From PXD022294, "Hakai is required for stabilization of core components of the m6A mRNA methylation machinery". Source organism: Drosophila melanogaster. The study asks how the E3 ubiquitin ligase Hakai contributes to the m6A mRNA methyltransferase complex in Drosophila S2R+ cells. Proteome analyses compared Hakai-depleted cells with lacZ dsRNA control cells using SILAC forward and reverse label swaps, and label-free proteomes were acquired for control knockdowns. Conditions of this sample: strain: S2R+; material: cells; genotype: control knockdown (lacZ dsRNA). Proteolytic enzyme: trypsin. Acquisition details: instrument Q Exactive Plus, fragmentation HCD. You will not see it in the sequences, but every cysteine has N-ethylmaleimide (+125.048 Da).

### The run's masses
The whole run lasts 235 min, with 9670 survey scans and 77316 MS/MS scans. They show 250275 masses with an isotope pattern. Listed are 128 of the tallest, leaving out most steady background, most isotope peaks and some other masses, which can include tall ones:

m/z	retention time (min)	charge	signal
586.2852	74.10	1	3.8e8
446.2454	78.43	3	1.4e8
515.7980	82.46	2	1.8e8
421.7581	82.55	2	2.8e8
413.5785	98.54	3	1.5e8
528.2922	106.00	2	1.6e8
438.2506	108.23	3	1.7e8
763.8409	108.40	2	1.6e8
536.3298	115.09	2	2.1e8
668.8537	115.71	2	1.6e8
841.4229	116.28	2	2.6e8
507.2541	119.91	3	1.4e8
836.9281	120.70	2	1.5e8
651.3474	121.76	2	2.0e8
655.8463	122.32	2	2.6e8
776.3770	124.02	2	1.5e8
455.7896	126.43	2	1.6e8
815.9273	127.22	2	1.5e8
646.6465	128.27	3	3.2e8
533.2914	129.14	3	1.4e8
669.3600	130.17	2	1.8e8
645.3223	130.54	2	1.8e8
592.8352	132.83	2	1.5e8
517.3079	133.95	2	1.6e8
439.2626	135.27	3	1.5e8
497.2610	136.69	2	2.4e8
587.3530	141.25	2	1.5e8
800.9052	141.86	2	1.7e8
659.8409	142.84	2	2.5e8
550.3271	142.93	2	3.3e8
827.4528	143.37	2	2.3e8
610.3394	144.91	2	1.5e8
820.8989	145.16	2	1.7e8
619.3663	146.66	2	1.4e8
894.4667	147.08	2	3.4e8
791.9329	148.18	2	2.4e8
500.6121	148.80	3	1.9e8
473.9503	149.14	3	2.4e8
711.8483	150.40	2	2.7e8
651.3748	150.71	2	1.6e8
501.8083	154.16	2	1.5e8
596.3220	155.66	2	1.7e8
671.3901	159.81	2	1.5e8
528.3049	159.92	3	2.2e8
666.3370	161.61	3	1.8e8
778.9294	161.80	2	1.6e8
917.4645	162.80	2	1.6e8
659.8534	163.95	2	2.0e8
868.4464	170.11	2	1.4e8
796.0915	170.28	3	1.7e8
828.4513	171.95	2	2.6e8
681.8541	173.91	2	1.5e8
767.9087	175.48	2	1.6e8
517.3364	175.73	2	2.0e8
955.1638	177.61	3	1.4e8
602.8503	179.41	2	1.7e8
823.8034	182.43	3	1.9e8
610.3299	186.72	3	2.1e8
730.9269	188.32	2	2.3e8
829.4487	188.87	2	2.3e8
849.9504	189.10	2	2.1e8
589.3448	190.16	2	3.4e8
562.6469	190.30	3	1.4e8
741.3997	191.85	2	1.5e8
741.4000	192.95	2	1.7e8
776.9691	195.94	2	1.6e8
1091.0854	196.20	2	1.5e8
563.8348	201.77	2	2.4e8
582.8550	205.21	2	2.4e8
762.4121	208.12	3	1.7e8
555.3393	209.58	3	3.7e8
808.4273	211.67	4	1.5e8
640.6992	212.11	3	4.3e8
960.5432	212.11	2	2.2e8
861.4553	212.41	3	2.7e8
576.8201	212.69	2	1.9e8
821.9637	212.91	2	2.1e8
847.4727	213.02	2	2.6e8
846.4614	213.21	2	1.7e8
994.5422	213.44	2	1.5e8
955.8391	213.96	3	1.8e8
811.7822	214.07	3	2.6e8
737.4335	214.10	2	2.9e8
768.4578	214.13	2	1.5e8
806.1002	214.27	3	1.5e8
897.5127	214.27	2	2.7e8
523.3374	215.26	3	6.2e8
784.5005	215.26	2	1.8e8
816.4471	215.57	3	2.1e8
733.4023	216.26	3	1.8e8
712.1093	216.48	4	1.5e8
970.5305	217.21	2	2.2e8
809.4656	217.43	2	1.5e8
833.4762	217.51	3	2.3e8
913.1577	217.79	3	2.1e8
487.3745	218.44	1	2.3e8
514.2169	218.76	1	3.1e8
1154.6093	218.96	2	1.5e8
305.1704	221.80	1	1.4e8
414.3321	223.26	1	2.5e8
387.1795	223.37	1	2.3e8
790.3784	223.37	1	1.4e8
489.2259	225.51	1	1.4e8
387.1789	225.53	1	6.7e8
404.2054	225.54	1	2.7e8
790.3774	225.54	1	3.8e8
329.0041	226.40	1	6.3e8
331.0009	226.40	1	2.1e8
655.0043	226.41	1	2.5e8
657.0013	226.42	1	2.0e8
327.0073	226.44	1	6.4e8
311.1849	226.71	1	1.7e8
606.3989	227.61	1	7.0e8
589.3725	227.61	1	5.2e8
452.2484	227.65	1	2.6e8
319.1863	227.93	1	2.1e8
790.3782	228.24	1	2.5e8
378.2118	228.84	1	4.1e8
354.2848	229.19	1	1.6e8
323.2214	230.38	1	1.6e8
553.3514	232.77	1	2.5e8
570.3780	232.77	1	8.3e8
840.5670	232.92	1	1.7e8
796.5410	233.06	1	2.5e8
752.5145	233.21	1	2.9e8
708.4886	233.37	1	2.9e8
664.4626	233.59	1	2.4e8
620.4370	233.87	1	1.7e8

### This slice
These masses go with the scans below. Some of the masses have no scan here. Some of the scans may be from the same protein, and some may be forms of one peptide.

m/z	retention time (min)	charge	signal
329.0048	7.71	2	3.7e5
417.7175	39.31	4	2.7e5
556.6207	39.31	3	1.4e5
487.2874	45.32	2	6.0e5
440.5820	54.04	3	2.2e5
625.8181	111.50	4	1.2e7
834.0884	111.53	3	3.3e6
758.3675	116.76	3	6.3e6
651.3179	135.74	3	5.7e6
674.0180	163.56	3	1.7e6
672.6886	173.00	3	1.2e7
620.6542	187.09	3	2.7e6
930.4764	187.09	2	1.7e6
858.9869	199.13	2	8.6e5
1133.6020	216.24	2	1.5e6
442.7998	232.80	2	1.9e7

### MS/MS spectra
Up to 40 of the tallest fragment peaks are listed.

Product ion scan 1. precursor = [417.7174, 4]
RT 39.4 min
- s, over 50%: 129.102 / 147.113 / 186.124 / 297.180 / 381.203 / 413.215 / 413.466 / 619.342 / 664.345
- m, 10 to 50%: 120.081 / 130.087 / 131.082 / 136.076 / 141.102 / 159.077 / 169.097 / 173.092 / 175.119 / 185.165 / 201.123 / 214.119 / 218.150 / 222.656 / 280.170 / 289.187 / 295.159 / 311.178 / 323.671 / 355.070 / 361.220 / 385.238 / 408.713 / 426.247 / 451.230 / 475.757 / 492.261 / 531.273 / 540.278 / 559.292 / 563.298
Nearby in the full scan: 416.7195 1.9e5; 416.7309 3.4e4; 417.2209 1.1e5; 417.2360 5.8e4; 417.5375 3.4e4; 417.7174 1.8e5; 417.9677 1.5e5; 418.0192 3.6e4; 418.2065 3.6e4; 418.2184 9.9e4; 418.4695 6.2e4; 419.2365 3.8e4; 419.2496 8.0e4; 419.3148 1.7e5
Leading candidate: VLRDHTEVEYHAAK, very high, 99%
Source protein: GM09977p (anon-WO0172774.138, Q9VSC5)
Marked peaks: y(1) 147.113, y(2) 218.150, y(3) 289.187, y(4) 426.247, y(5)++ 295.159, b(5)++ 311.178, b(8)++ 475.757, b(9)++ 540.278, y(1)-H2O 129.102, y(1)-NH3 130.087, y(2)-NH3 201.123, b(9)-H2O++ 531.273, a(2) 185.165, parent-H2O++++ 413.215, parent-NH3++++ 413.466, Imm-Y 136.076

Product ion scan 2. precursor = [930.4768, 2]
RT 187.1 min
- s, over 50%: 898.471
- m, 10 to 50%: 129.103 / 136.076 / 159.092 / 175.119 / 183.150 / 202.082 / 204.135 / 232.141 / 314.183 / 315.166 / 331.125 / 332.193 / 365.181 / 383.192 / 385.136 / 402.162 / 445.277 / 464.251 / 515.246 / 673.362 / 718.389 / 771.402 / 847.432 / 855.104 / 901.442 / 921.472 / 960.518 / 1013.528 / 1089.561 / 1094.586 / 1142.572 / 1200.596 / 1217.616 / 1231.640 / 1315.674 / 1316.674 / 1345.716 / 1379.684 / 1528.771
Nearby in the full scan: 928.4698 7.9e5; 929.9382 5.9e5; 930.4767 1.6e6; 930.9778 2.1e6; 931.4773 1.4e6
Leading candidate: SNEALKQEIESWIQGK, very high, 99%
Source protein: Ubiquitin conjugation factor E4 A (Ube4A, Q9U4F8)
Marked peaks: y(2) 204.135, y(3) 332.193, y(4) 445.277, y(6) 718.389, y(7) 847.432, y(8) 960.518, y(9) 1089.561, y(10) 1217.616, y(11) 1345.716, y(11)++ 673.362, b(2) 202.082, b(3) 331.125, b(4) 402.162, b(5) 515.246, b(7) 771.402, b(9) 1013.528, b(10) 1142.572, b(13) 1528.771, y(1)-H2O 129.103, y(3)-H2O 314.183, y(3)-NH3 315.166, y(10)-NH3 1200.596, b(4)-NH3 385.136, parent-H2O++ 921.472, Imm-W 159.092

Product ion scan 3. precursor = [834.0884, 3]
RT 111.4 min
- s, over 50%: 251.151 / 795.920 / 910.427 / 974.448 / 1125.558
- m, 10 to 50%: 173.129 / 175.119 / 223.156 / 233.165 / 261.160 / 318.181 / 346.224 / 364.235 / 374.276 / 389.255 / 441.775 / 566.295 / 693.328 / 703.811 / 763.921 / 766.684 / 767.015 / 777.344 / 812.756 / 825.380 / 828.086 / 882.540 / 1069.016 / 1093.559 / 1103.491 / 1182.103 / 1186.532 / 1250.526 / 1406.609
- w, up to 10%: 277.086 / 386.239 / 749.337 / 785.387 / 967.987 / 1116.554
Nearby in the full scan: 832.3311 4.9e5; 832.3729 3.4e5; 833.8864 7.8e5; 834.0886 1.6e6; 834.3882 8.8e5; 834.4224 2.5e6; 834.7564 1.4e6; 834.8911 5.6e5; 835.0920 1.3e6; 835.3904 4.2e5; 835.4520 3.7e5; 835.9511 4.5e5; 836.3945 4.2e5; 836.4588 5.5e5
Leading candidate: HLLSDQTDPFNREPLTM[+15.9949]DKVK, high, 90%
Source protein: Ubiquitin conjugation factor E4 A (Ube4A, Q9U4F8)
Marked peaks: y(3) 374.276, y(13)++ 795.920, y(16)++ 967.987, y(18)++ 1069.016, y(19)++ 1125.558, y(20)++ 1182.103, b(2) 251.151, b(3) 364.235, b(5) 566.295, b(8) 910.427, y(13)-CH4SO++ 763.921, y(19)-CH4SO++ 1093.559, y(19)-H2O++ 1116.554, b(3)-H2O 346.224, a(2) 223.156, parent-CH4SO+++ 812.756, parent-H2O+++ 828.086
Likely also present: LFGVM[+15.9949]EPQNSNQMR (2+, m/z 833.89): y(1) 175.119, b(2) 261.160, b(3) 318.181, b(6) 693.328, y(6) 749.337, y(8) 974.448, y(9) 1103.491, y(10) 1250.526, y(12) 1406.609

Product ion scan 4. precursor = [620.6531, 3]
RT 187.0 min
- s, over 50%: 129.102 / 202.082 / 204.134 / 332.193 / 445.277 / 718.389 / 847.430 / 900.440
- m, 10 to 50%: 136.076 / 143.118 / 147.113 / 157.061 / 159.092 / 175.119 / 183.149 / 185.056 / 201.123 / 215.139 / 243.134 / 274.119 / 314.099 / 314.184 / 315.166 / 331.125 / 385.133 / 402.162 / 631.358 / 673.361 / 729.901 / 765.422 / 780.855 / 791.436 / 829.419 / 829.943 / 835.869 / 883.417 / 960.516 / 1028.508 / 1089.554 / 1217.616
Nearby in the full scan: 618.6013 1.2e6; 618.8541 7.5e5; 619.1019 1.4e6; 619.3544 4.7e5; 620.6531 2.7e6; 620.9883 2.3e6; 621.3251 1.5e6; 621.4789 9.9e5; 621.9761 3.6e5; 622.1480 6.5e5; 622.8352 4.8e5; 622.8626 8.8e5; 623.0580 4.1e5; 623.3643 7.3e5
Same neutral mass as scan 2, in a different charge state and at about the same time. The peaks in common include scan 2's y(3), y(4), y(6), y(7), y(8), y(9), y(10) and y(11)++.
Leading candidate: SNEALKQEIESWIQGK, very high, 99%
Source protein: Ubiquitin conjugation factor E4 A (Ube4A, Q9U4F8)
Marked peaks: y(1) 147.113, y(2) 204.134, y(3) 332.193, y(4) 445.277, y(5) 631.358, y(6) 718.389, y(7) 847.430, y(8) 960.516, y(9) 1089.554, y(10) 1217.616, y(11)++ 673.361, y(12)++ 729.901, y(13)++ 765.422, y(14)++ 829.943, b(2) 202.082, b(3) 331.125, b(4) 402.162, b(8) 900.440, y(1)-H2O 129.102, y(3)-H2O 314.184, y(3)-NH3 315.166, y(7)-H2O 829.419, b(2)-NH3 185.056, b(3)-NH3 314.099, b(4)-NH3 385.133, b(8)-NH3 883.417, int. EI-CO 215.139, int. EI 243.134, int. SW 274.119, Imm-W 159.092

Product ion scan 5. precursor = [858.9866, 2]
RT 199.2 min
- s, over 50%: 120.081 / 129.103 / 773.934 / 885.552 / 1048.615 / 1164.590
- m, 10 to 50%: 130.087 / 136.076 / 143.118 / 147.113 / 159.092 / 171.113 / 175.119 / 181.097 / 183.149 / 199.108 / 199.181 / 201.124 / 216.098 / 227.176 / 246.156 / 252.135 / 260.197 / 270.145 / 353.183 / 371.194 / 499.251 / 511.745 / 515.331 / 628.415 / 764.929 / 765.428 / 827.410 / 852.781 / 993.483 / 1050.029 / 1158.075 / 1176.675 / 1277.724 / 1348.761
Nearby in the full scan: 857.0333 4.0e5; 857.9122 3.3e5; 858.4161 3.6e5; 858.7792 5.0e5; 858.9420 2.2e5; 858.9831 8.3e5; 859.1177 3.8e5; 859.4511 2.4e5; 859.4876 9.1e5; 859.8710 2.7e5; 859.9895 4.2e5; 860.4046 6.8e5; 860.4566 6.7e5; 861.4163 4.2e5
Leading candidate: GLPTATQYGSLIQLVR, very high, 99%
Source protein: B4, isoform A (B4, Q9VJX3)
Marked peaks: y(1) 175.119, y(4) 515.331, y(5) 628.415, y(8) 885.552, y(9) 1048.615, y(10) 1176.675, y(11) 1277.724, y(12) 1348.761, y(14)++ 773.934, b(2) 171.113, y(14)-H2O++ 764.929, y(14)-NH3++ 765.428, a(2) 143.118, int. PT-H2O 181.097, int. PT 199.108, int. LI-CO 199.181, int. SL 201.124, int. LI 227.176, int. PTA-H2O 252.135, int. PTA 270.145, int. PTAT 371.194, int. PTATQ 499.251, Imm-Y 136.076

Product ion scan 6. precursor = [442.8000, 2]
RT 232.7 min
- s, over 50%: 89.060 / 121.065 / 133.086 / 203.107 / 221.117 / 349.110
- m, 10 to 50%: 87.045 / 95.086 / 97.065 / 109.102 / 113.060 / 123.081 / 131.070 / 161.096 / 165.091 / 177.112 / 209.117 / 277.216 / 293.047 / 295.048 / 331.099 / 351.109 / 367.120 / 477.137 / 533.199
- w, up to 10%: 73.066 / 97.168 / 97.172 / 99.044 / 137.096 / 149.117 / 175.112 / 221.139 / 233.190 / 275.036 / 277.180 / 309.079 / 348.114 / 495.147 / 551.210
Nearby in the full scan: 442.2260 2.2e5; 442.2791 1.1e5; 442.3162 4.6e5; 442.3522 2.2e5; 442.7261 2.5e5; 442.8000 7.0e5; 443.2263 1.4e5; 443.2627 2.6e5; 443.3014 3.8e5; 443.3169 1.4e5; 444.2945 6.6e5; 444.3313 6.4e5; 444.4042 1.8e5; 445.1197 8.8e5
Leading candidate: KAKPVTLK, very low, 35%; anything else, moderate, 65%
Source protein: Protein KRI1 homolog (CG5645, Q9VTU0), if the peptide is right
Marked peaks: nothing assigned

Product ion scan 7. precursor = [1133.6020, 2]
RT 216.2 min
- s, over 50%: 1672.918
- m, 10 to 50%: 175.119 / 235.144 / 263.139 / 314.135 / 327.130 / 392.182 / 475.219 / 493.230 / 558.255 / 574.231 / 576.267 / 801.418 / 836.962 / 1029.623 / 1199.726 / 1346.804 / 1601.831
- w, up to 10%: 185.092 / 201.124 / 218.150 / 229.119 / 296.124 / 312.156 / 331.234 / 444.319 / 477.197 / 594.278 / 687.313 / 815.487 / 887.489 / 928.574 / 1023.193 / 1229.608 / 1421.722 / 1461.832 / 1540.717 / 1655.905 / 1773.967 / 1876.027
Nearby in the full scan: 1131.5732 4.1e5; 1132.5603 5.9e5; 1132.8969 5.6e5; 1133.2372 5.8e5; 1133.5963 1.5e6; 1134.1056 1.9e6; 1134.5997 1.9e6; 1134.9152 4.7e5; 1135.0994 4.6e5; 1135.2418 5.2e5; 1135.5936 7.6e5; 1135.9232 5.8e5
Leading candidate: YVETTPNDFGLTIEEILLAK, high, 90%
Source protein: Protein KRI1 homolog (CG5645, Q9VTU0)
Marked peaks: y(2) 218.150, y(3) 331.234, y(4) 444.319, y(7) 815.487, y(8) 928.574, y(9) 1029.623, y(11) 1199.726, y(12) 1346.804, y(13) 1461.832, y(15) 1672.918, y(15)++ 836.962, y(16) 1773.967, y(16)++ 887.489, b(2) 263.139, b(3) 392.182, b(4) 493.230, b(5) 594.278, y(2)-NH3 201.124, y(15)-NH3 1655.905, b(4)-H2O 475.219, b(5)-H2O 576.267, a(2) 235.144, int. VE 229.119, int. PND 327.130

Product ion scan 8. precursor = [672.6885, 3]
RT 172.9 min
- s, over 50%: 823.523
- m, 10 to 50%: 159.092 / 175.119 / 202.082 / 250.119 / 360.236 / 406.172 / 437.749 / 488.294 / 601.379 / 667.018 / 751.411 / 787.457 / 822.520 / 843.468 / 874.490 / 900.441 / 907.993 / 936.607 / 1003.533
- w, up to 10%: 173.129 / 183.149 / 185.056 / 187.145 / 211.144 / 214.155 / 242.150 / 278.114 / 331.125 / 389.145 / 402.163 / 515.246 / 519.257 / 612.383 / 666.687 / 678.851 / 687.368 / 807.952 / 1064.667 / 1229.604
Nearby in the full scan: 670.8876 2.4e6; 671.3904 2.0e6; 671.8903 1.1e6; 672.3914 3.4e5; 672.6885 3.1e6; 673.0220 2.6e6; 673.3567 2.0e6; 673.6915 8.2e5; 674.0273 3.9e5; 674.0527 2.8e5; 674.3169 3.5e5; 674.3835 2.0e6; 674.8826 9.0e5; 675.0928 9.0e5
Compared with scan 2, this peptide measures about 156.10 Da heavier. Shared peaks include that scan's b(2), b(3), b(4) and b(5). Shifted by that mass: that scan's y(2) to 360.236 (y(3) here), y(3) to 488.294 (y(4) here), y(4) to 601.379 (y(5) here), y(6) to 874.490 (y(7) here), y(7) to 1003.533 (y(8) here).
Leading candidate: SNEALKQEIESWIQGKR, very high, 99%
Source protein: Ubiquitin conjugation factor E4 A (Ube4A, Q9U4F8)
Marked peaks: y(1) 175.119, y(3) 360.236, y(4) 488.294, y(5) 601.379, y(6) 787.457, y(7) 874.490, y(7)++ 437.749, y(8) 1003.533, y(11)++ 687.368, y(12)++ 751.411, y(13)++ 807.952, y(14)++ 843.468, y(15)++ 907.993, b(2) 202.082, b(3) 331.125, b(4) 402.163, b(5) 515.246, b(8) 900.441, b(11) 1229.604, y(11)-NH3++ 678.851, b(2)-NH3 185.056, parent-H2O+++ 666.687, parent-NH3+++ 667.018, int. IQ-CO 214.155, int. IQ 242.150, Imm-W 159.092

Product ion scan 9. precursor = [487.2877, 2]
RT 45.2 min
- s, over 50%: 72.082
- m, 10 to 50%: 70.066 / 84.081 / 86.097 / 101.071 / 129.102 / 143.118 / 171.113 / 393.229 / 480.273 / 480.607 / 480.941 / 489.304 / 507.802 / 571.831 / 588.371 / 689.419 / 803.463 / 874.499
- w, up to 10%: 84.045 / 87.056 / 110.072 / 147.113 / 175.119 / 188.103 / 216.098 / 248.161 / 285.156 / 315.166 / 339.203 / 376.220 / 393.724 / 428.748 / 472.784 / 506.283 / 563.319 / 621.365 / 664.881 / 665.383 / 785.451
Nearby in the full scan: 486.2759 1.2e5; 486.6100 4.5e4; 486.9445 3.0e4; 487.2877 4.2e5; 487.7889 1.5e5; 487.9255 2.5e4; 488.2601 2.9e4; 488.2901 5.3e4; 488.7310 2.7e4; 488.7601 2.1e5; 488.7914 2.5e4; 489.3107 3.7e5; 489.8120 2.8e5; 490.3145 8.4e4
Leading candidate: AVNTLINTK, moderate, 65%; ANVTLINTK, very low, 10%; anything else, very low, 25%
Marked peaks for the leading candidate: y(1) 147.113, y(2) 248.161, y(5) 588.371, y(6) 689.419, y(7) 803.463, b(2) 171.113, b(3) 285.156, y(1)-H2O 129.102, y(7)-H2O 785.451, y(7)-H2O++ 393.229, y(7)-NH3++ 393.724, a(2) 143.118, int. NT-CO 188.103, int. NT 216.098, int. VNT 315.166, Imm-V 72.082, Imm-K-NH3 84.081, Imm-L/I 86.097, Imm-N 87.056

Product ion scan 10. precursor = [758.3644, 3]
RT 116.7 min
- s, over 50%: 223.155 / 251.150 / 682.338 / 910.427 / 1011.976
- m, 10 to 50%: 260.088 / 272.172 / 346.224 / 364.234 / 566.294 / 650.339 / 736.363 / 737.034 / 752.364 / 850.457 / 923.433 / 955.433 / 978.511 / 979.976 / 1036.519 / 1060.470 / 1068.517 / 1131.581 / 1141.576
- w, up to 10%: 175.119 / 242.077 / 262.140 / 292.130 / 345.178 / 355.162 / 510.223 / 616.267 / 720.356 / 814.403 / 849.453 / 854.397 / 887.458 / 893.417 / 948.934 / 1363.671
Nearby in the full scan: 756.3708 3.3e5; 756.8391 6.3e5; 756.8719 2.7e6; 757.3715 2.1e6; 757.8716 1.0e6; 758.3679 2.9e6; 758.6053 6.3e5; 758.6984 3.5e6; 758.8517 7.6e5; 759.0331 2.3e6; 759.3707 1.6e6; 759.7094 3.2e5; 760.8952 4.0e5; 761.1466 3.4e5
Compared with scan 3, the neutral mass is about 227.17 Da lighter. Recurring here: scan 3's b(2), b(3), b(5) and b(8). Shifted by that mass, divided by the ion's charge: that scan's y(13)++ to 682.338 (y(11)++ here), y(16)++ to 854.397 (y(14)++ here), y(18)++ to 955.433 (y(16)++ here), y(19)++ to 1011.976 (y(17)++ here), y(20)++ to 1068.517 (y(18)++ here).
Leading candidate: HLLSDQTDPFNREPLTM[+15.9949]DK, high, 90%
Source protein: Ubiquitin conjugation factor E4 A (Ube4A, Q9U4F8)
Marked peaks: y(2) 262.140, y(4) 510.223, y(6) 720.356, y(11) 1363.671, y(11)++ 682.338, y(14)++ 854.397, y(16)++ 955.433, y(17)++ 1011.976, y(18)++ 1068.517, b(2) 251.150, b(3) 364.234, b(5) 566.294, b(8) 910.427, y(3)-CH4SO 345.178, y(11)-CH4SO++ 650.339, y(16)-CH4SO++ 923.433, y(17)-CH4SO++ 979.976, y(18)-CH4SO++ 1036.519, b(3)-H2O 346.224, a(2) 223.155, parent-CH4SO+++ 737.034, parent-H2O+++ 752.364

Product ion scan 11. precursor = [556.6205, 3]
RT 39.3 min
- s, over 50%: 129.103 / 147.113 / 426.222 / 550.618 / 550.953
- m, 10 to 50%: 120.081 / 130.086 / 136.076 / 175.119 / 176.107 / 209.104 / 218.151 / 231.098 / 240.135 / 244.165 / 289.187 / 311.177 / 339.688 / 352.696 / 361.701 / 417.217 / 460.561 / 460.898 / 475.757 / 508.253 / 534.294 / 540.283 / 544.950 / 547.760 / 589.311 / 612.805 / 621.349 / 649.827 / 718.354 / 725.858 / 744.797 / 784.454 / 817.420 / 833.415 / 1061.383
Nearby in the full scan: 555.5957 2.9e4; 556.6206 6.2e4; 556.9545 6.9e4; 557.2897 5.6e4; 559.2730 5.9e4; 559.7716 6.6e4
Same neutral mass as scan 1, in a different charge state and at about the same time. The peaks in common include scan 1's b(5)++, b(8)++, b(9)++, y(1), y(2) and y(3).
Leading candidate: VLRDHTEVEYHAAK, very high, 99%
Source protein: GM09977p (anon-WO0172774.138, Q9VSC5)
Marked peaks: y(1) 147.113, y(2) 218.151, y(3) 289.187, y(5) 589.311, y(6) 718.354, y(7) 817.420, b(5) 621.349, b(5)++ 311.177, b(6)++ 361.701, b(7)++ 426.222, b(8)++ 475.757, b(9)++ 540.283, b(12)++ 725.858, y(1)-H2O 129.103, y(1)-NH3 130.086, b(6)-H2O++ 352.696, b(7)-H2O++ 417.217, b(10)-H2O++ 612.805, parent-H2O+++ 550.618, int. HA 209.104, int. TE 231.098, Imm-Y 136.076, parent-H2O+++ M+1 550.953

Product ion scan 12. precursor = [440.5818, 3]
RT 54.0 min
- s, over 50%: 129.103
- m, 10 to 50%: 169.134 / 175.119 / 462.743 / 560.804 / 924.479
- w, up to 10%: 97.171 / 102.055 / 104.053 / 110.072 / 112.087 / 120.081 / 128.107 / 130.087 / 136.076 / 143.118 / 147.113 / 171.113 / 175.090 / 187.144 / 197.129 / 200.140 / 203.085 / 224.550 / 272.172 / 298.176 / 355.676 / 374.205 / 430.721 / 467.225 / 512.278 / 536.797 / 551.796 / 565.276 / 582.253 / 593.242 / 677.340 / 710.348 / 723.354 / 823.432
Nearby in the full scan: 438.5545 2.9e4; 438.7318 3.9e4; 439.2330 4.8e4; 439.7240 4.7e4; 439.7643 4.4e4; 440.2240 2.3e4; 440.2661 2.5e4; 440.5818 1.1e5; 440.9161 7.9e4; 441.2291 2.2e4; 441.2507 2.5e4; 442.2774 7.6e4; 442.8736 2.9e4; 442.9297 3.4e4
Leading candidate: AKPVTLKDYER, very high, 99%
Source protein: Protein KRI1 homolog (CG5645, Q9VTU0)
Marked peaks: y(1) 175.119, y(3) 467.225, y(4) 582.253, y(5) 710.348, y(5)++ 355.676, y(6) 823.432, y(7) 924.479, y(7)++ 462.743, y(8)++ 512.278, y(9)++ 560.804, y(9)+++ 374.205, b(2) 200.140, y(9)-H2O++ 551.796, int. PVT 298.176, Imm-E 102.055, Imm-R-NH3 112.087, Imm-Y 136.076

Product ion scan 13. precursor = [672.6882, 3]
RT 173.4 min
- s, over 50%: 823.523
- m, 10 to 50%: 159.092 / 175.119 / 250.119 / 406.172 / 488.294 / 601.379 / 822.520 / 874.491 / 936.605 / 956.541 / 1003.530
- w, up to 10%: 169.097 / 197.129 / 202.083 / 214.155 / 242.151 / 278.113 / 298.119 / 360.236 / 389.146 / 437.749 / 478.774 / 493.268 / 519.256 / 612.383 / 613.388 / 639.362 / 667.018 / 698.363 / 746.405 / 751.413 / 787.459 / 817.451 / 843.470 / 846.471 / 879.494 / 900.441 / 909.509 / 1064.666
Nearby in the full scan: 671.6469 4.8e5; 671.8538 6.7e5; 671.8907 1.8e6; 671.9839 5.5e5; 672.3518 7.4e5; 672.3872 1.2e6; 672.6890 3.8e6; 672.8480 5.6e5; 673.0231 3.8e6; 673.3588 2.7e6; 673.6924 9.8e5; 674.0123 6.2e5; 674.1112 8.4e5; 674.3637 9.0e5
Same precursor as scan 8 and at about the same time. The peaks in common include that scan's y(4), y(5), y(6), y(7), y(7)++, y(8), y(12)++ and y(14)++.
Leading candidate: SNEALKQEIESWIQGKR, very high, 99%
Source protein: Ubiquitin conjugation factor E4 A (Ube4A, Q9U4F8)
Marked peaks: y(1) 175.119, y(3) 360.236, y(4) 488.294, y(5) 601.379, y(6) 787.459, y(7) 874.491, y(7)++ 437.749, y(8) 1003.530, y(12)++ 751.413, y(14)++ 843.470, b(2) 202.083, b(8) 900.441, y(8)-H2O++ 493.268, parent-NH3+++ 667.018, Imm-W 159.092

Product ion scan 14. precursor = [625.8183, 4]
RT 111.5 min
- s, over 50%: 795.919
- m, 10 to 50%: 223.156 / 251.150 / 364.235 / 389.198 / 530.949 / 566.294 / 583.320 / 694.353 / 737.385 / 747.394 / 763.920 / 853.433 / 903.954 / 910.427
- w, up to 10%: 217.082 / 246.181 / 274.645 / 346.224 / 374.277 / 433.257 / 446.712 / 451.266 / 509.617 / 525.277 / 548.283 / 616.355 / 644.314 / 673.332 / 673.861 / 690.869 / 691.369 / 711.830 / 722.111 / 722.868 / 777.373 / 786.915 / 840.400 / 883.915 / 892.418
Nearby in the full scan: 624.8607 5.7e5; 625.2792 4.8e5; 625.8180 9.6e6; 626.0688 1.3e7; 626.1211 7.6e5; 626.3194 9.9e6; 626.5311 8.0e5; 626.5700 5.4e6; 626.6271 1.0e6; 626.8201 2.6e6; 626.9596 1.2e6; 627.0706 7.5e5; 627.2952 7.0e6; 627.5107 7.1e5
Same neutral mass as scan 3, at another charge and at about the same time. Shared peaks include scan 3's b(2), b(3), b(5), b(8), y(3) and y(13)++.
Leading candidate: HLLSDQTDPFNREPLTM[+15.9949]DKVK, very high, 99%
Source protein: Ubiquitin conjugation factor E4 A (Ube4A, Q9U4F8)
Marked peaks: y(2) 246.181, y(3) 374.277, y(6) 737.385, y(11)++ 673.861, y(12)++ 747.394, y(13)++ 795.919, y(13)+++ 530.949, y(14)++ 853.433, y(15)++ 903.954, b(2) 251.150, b(3) 364.235, b(4) 451.266, b(5) 566.294, b(6) 694.353, b(8) 910.427, b(13)++ 777.373, y(13)-CH4SO++ 763.920, y(13)-H2O++ 786.915, b(3)-H2O 346.224, b(4)-H2O 433.257, b(5)-H2O 548.283, b(5)-H2O++ 274.645, b(7)-H2O++ 389.198, b(8)-H2O 892.418, b(8)-H2O++ 446.712, a(2) 223.156, int. TD 217.082, int. PFNRE 644.314

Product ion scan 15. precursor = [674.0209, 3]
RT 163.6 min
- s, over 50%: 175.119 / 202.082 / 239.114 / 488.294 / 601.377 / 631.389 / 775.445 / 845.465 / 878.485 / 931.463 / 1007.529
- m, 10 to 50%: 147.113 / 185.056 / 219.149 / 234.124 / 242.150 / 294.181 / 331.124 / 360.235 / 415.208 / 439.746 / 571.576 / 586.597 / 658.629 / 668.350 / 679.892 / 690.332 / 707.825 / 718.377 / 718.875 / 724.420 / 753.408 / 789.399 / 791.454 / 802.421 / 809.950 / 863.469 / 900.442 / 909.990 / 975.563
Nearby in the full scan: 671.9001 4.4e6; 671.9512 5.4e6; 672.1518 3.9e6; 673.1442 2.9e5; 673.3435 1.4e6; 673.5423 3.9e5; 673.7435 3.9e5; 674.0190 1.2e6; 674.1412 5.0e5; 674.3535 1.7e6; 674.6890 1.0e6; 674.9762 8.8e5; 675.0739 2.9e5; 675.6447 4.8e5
Compared with scan 8, the neutral mass is about 4.00 Da heavier. Recurring here: scan 8's b(2), b(3), b(8), y(1), y(3), y(4) and y(5). Shifted by that mass, divided by the ion's charge: that scan's y(6) to 791.454, y(7) to 878.485, y(7)++ to 439.746, y(8) to 1007.529, y(12)++ to 753.408.
Leading candidate: SNEALKQEIESW[+3.9949]IQGKR, high, 90%
Source protein: Ubiquitin conjugation factor E4 A (Ube4A, Q9U4F8)
Marked peaks: y(1) 175.119, y(3) 360.235, y(4) 488.294, y(5) 601.377, y(6) 791.454, y(7) 878.485, y(7)++ 439.746, y(8) 1007.529, y(12)++ 753.408, y(13)++ 809.950, y(14)++ 845.465, y(15)++ 909.990, b(2) 202.082, b(3) 331.124, b(8) 900.442, b(2)-NH3 185.056, parent-NH3+++ 668.350, int. IQ 242.150

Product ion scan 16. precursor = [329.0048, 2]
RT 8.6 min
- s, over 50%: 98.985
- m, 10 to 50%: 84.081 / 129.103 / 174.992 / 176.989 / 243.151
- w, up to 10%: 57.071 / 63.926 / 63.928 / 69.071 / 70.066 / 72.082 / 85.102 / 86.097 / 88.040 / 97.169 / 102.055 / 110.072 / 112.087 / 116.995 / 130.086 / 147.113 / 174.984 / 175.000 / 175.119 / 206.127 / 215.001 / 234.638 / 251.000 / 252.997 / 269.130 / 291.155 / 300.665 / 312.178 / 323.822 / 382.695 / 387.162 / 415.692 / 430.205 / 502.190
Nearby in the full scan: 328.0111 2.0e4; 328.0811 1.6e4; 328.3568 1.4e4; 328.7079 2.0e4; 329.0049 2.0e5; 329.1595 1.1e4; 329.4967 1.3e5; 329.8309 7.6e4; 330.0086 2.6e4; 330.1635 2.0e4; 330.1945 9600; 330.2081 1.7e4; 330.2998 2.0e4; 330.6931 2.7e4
Leading candidate: not identified

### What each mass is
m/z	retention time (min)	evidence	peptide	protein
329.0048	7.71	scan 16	unknown	-
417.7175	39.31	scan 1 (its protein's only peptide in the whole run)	VLRDHTEVEYHAAK	GM09977p (Q9VSC5) (rests on one peptide)
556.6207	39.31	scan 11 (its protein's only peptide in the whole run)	VLRDHTEVEYHAAK	GM09977p (Q9VSC5) (rests on one peptide)
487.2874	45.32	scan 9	AVNTLINTK (uncertain)	-
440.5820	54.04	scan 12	AKPVTLKDYER	CG5645
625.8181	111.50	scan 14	HLLSDQTDPFNREPLTM[+15.9949]DKVK	Ube4A
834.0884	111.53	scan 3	HLLSDQTDPFNREPLTM[+15.9949]DKVK	Ube4A
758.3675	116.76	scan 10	HLLSDQTDPFNREPLTM[+15.9949]DK	Ube4A
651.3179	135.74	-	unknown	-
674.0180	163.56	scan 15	SNEALKQEIESW[+3.9949]IQGKR	Ube4A
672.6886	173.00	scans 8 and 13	SNEALKQEIESWIQGKR	Ube4A
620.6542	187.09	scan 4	SNEALKQEIESWIQGK	Ube4A
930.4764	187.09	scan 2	SNEALKQEIESWIQGK	Ube4A
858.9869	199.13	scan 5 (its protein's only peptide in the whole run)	GLPTATQYGSLIQLVR	B4, isoform A (Q9VJX3) (rests on one peptide)
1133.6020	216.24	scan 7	YVETTPNDFGLTIEEILLAK	CG5645
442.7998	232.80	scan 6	KAKPVTLK (only a guess)	CG5645, if the peptide is right

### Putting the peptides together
- Scans 2, 3, 4, 8, 10, 13, 14 and 15: 4 peptides of Ubiquitin conjugation factor E4 A (Ube4A, Q9U4F8). These scans cover residues 949-986 of its 993 residues.
- Scans 7 and 12: 2 peptides of Protein KRI1 homolog (CG5645, Q9VTU0). These scans cover residues 115-125 and 526-545 of its 855 residues. Scan 6 may belong here too.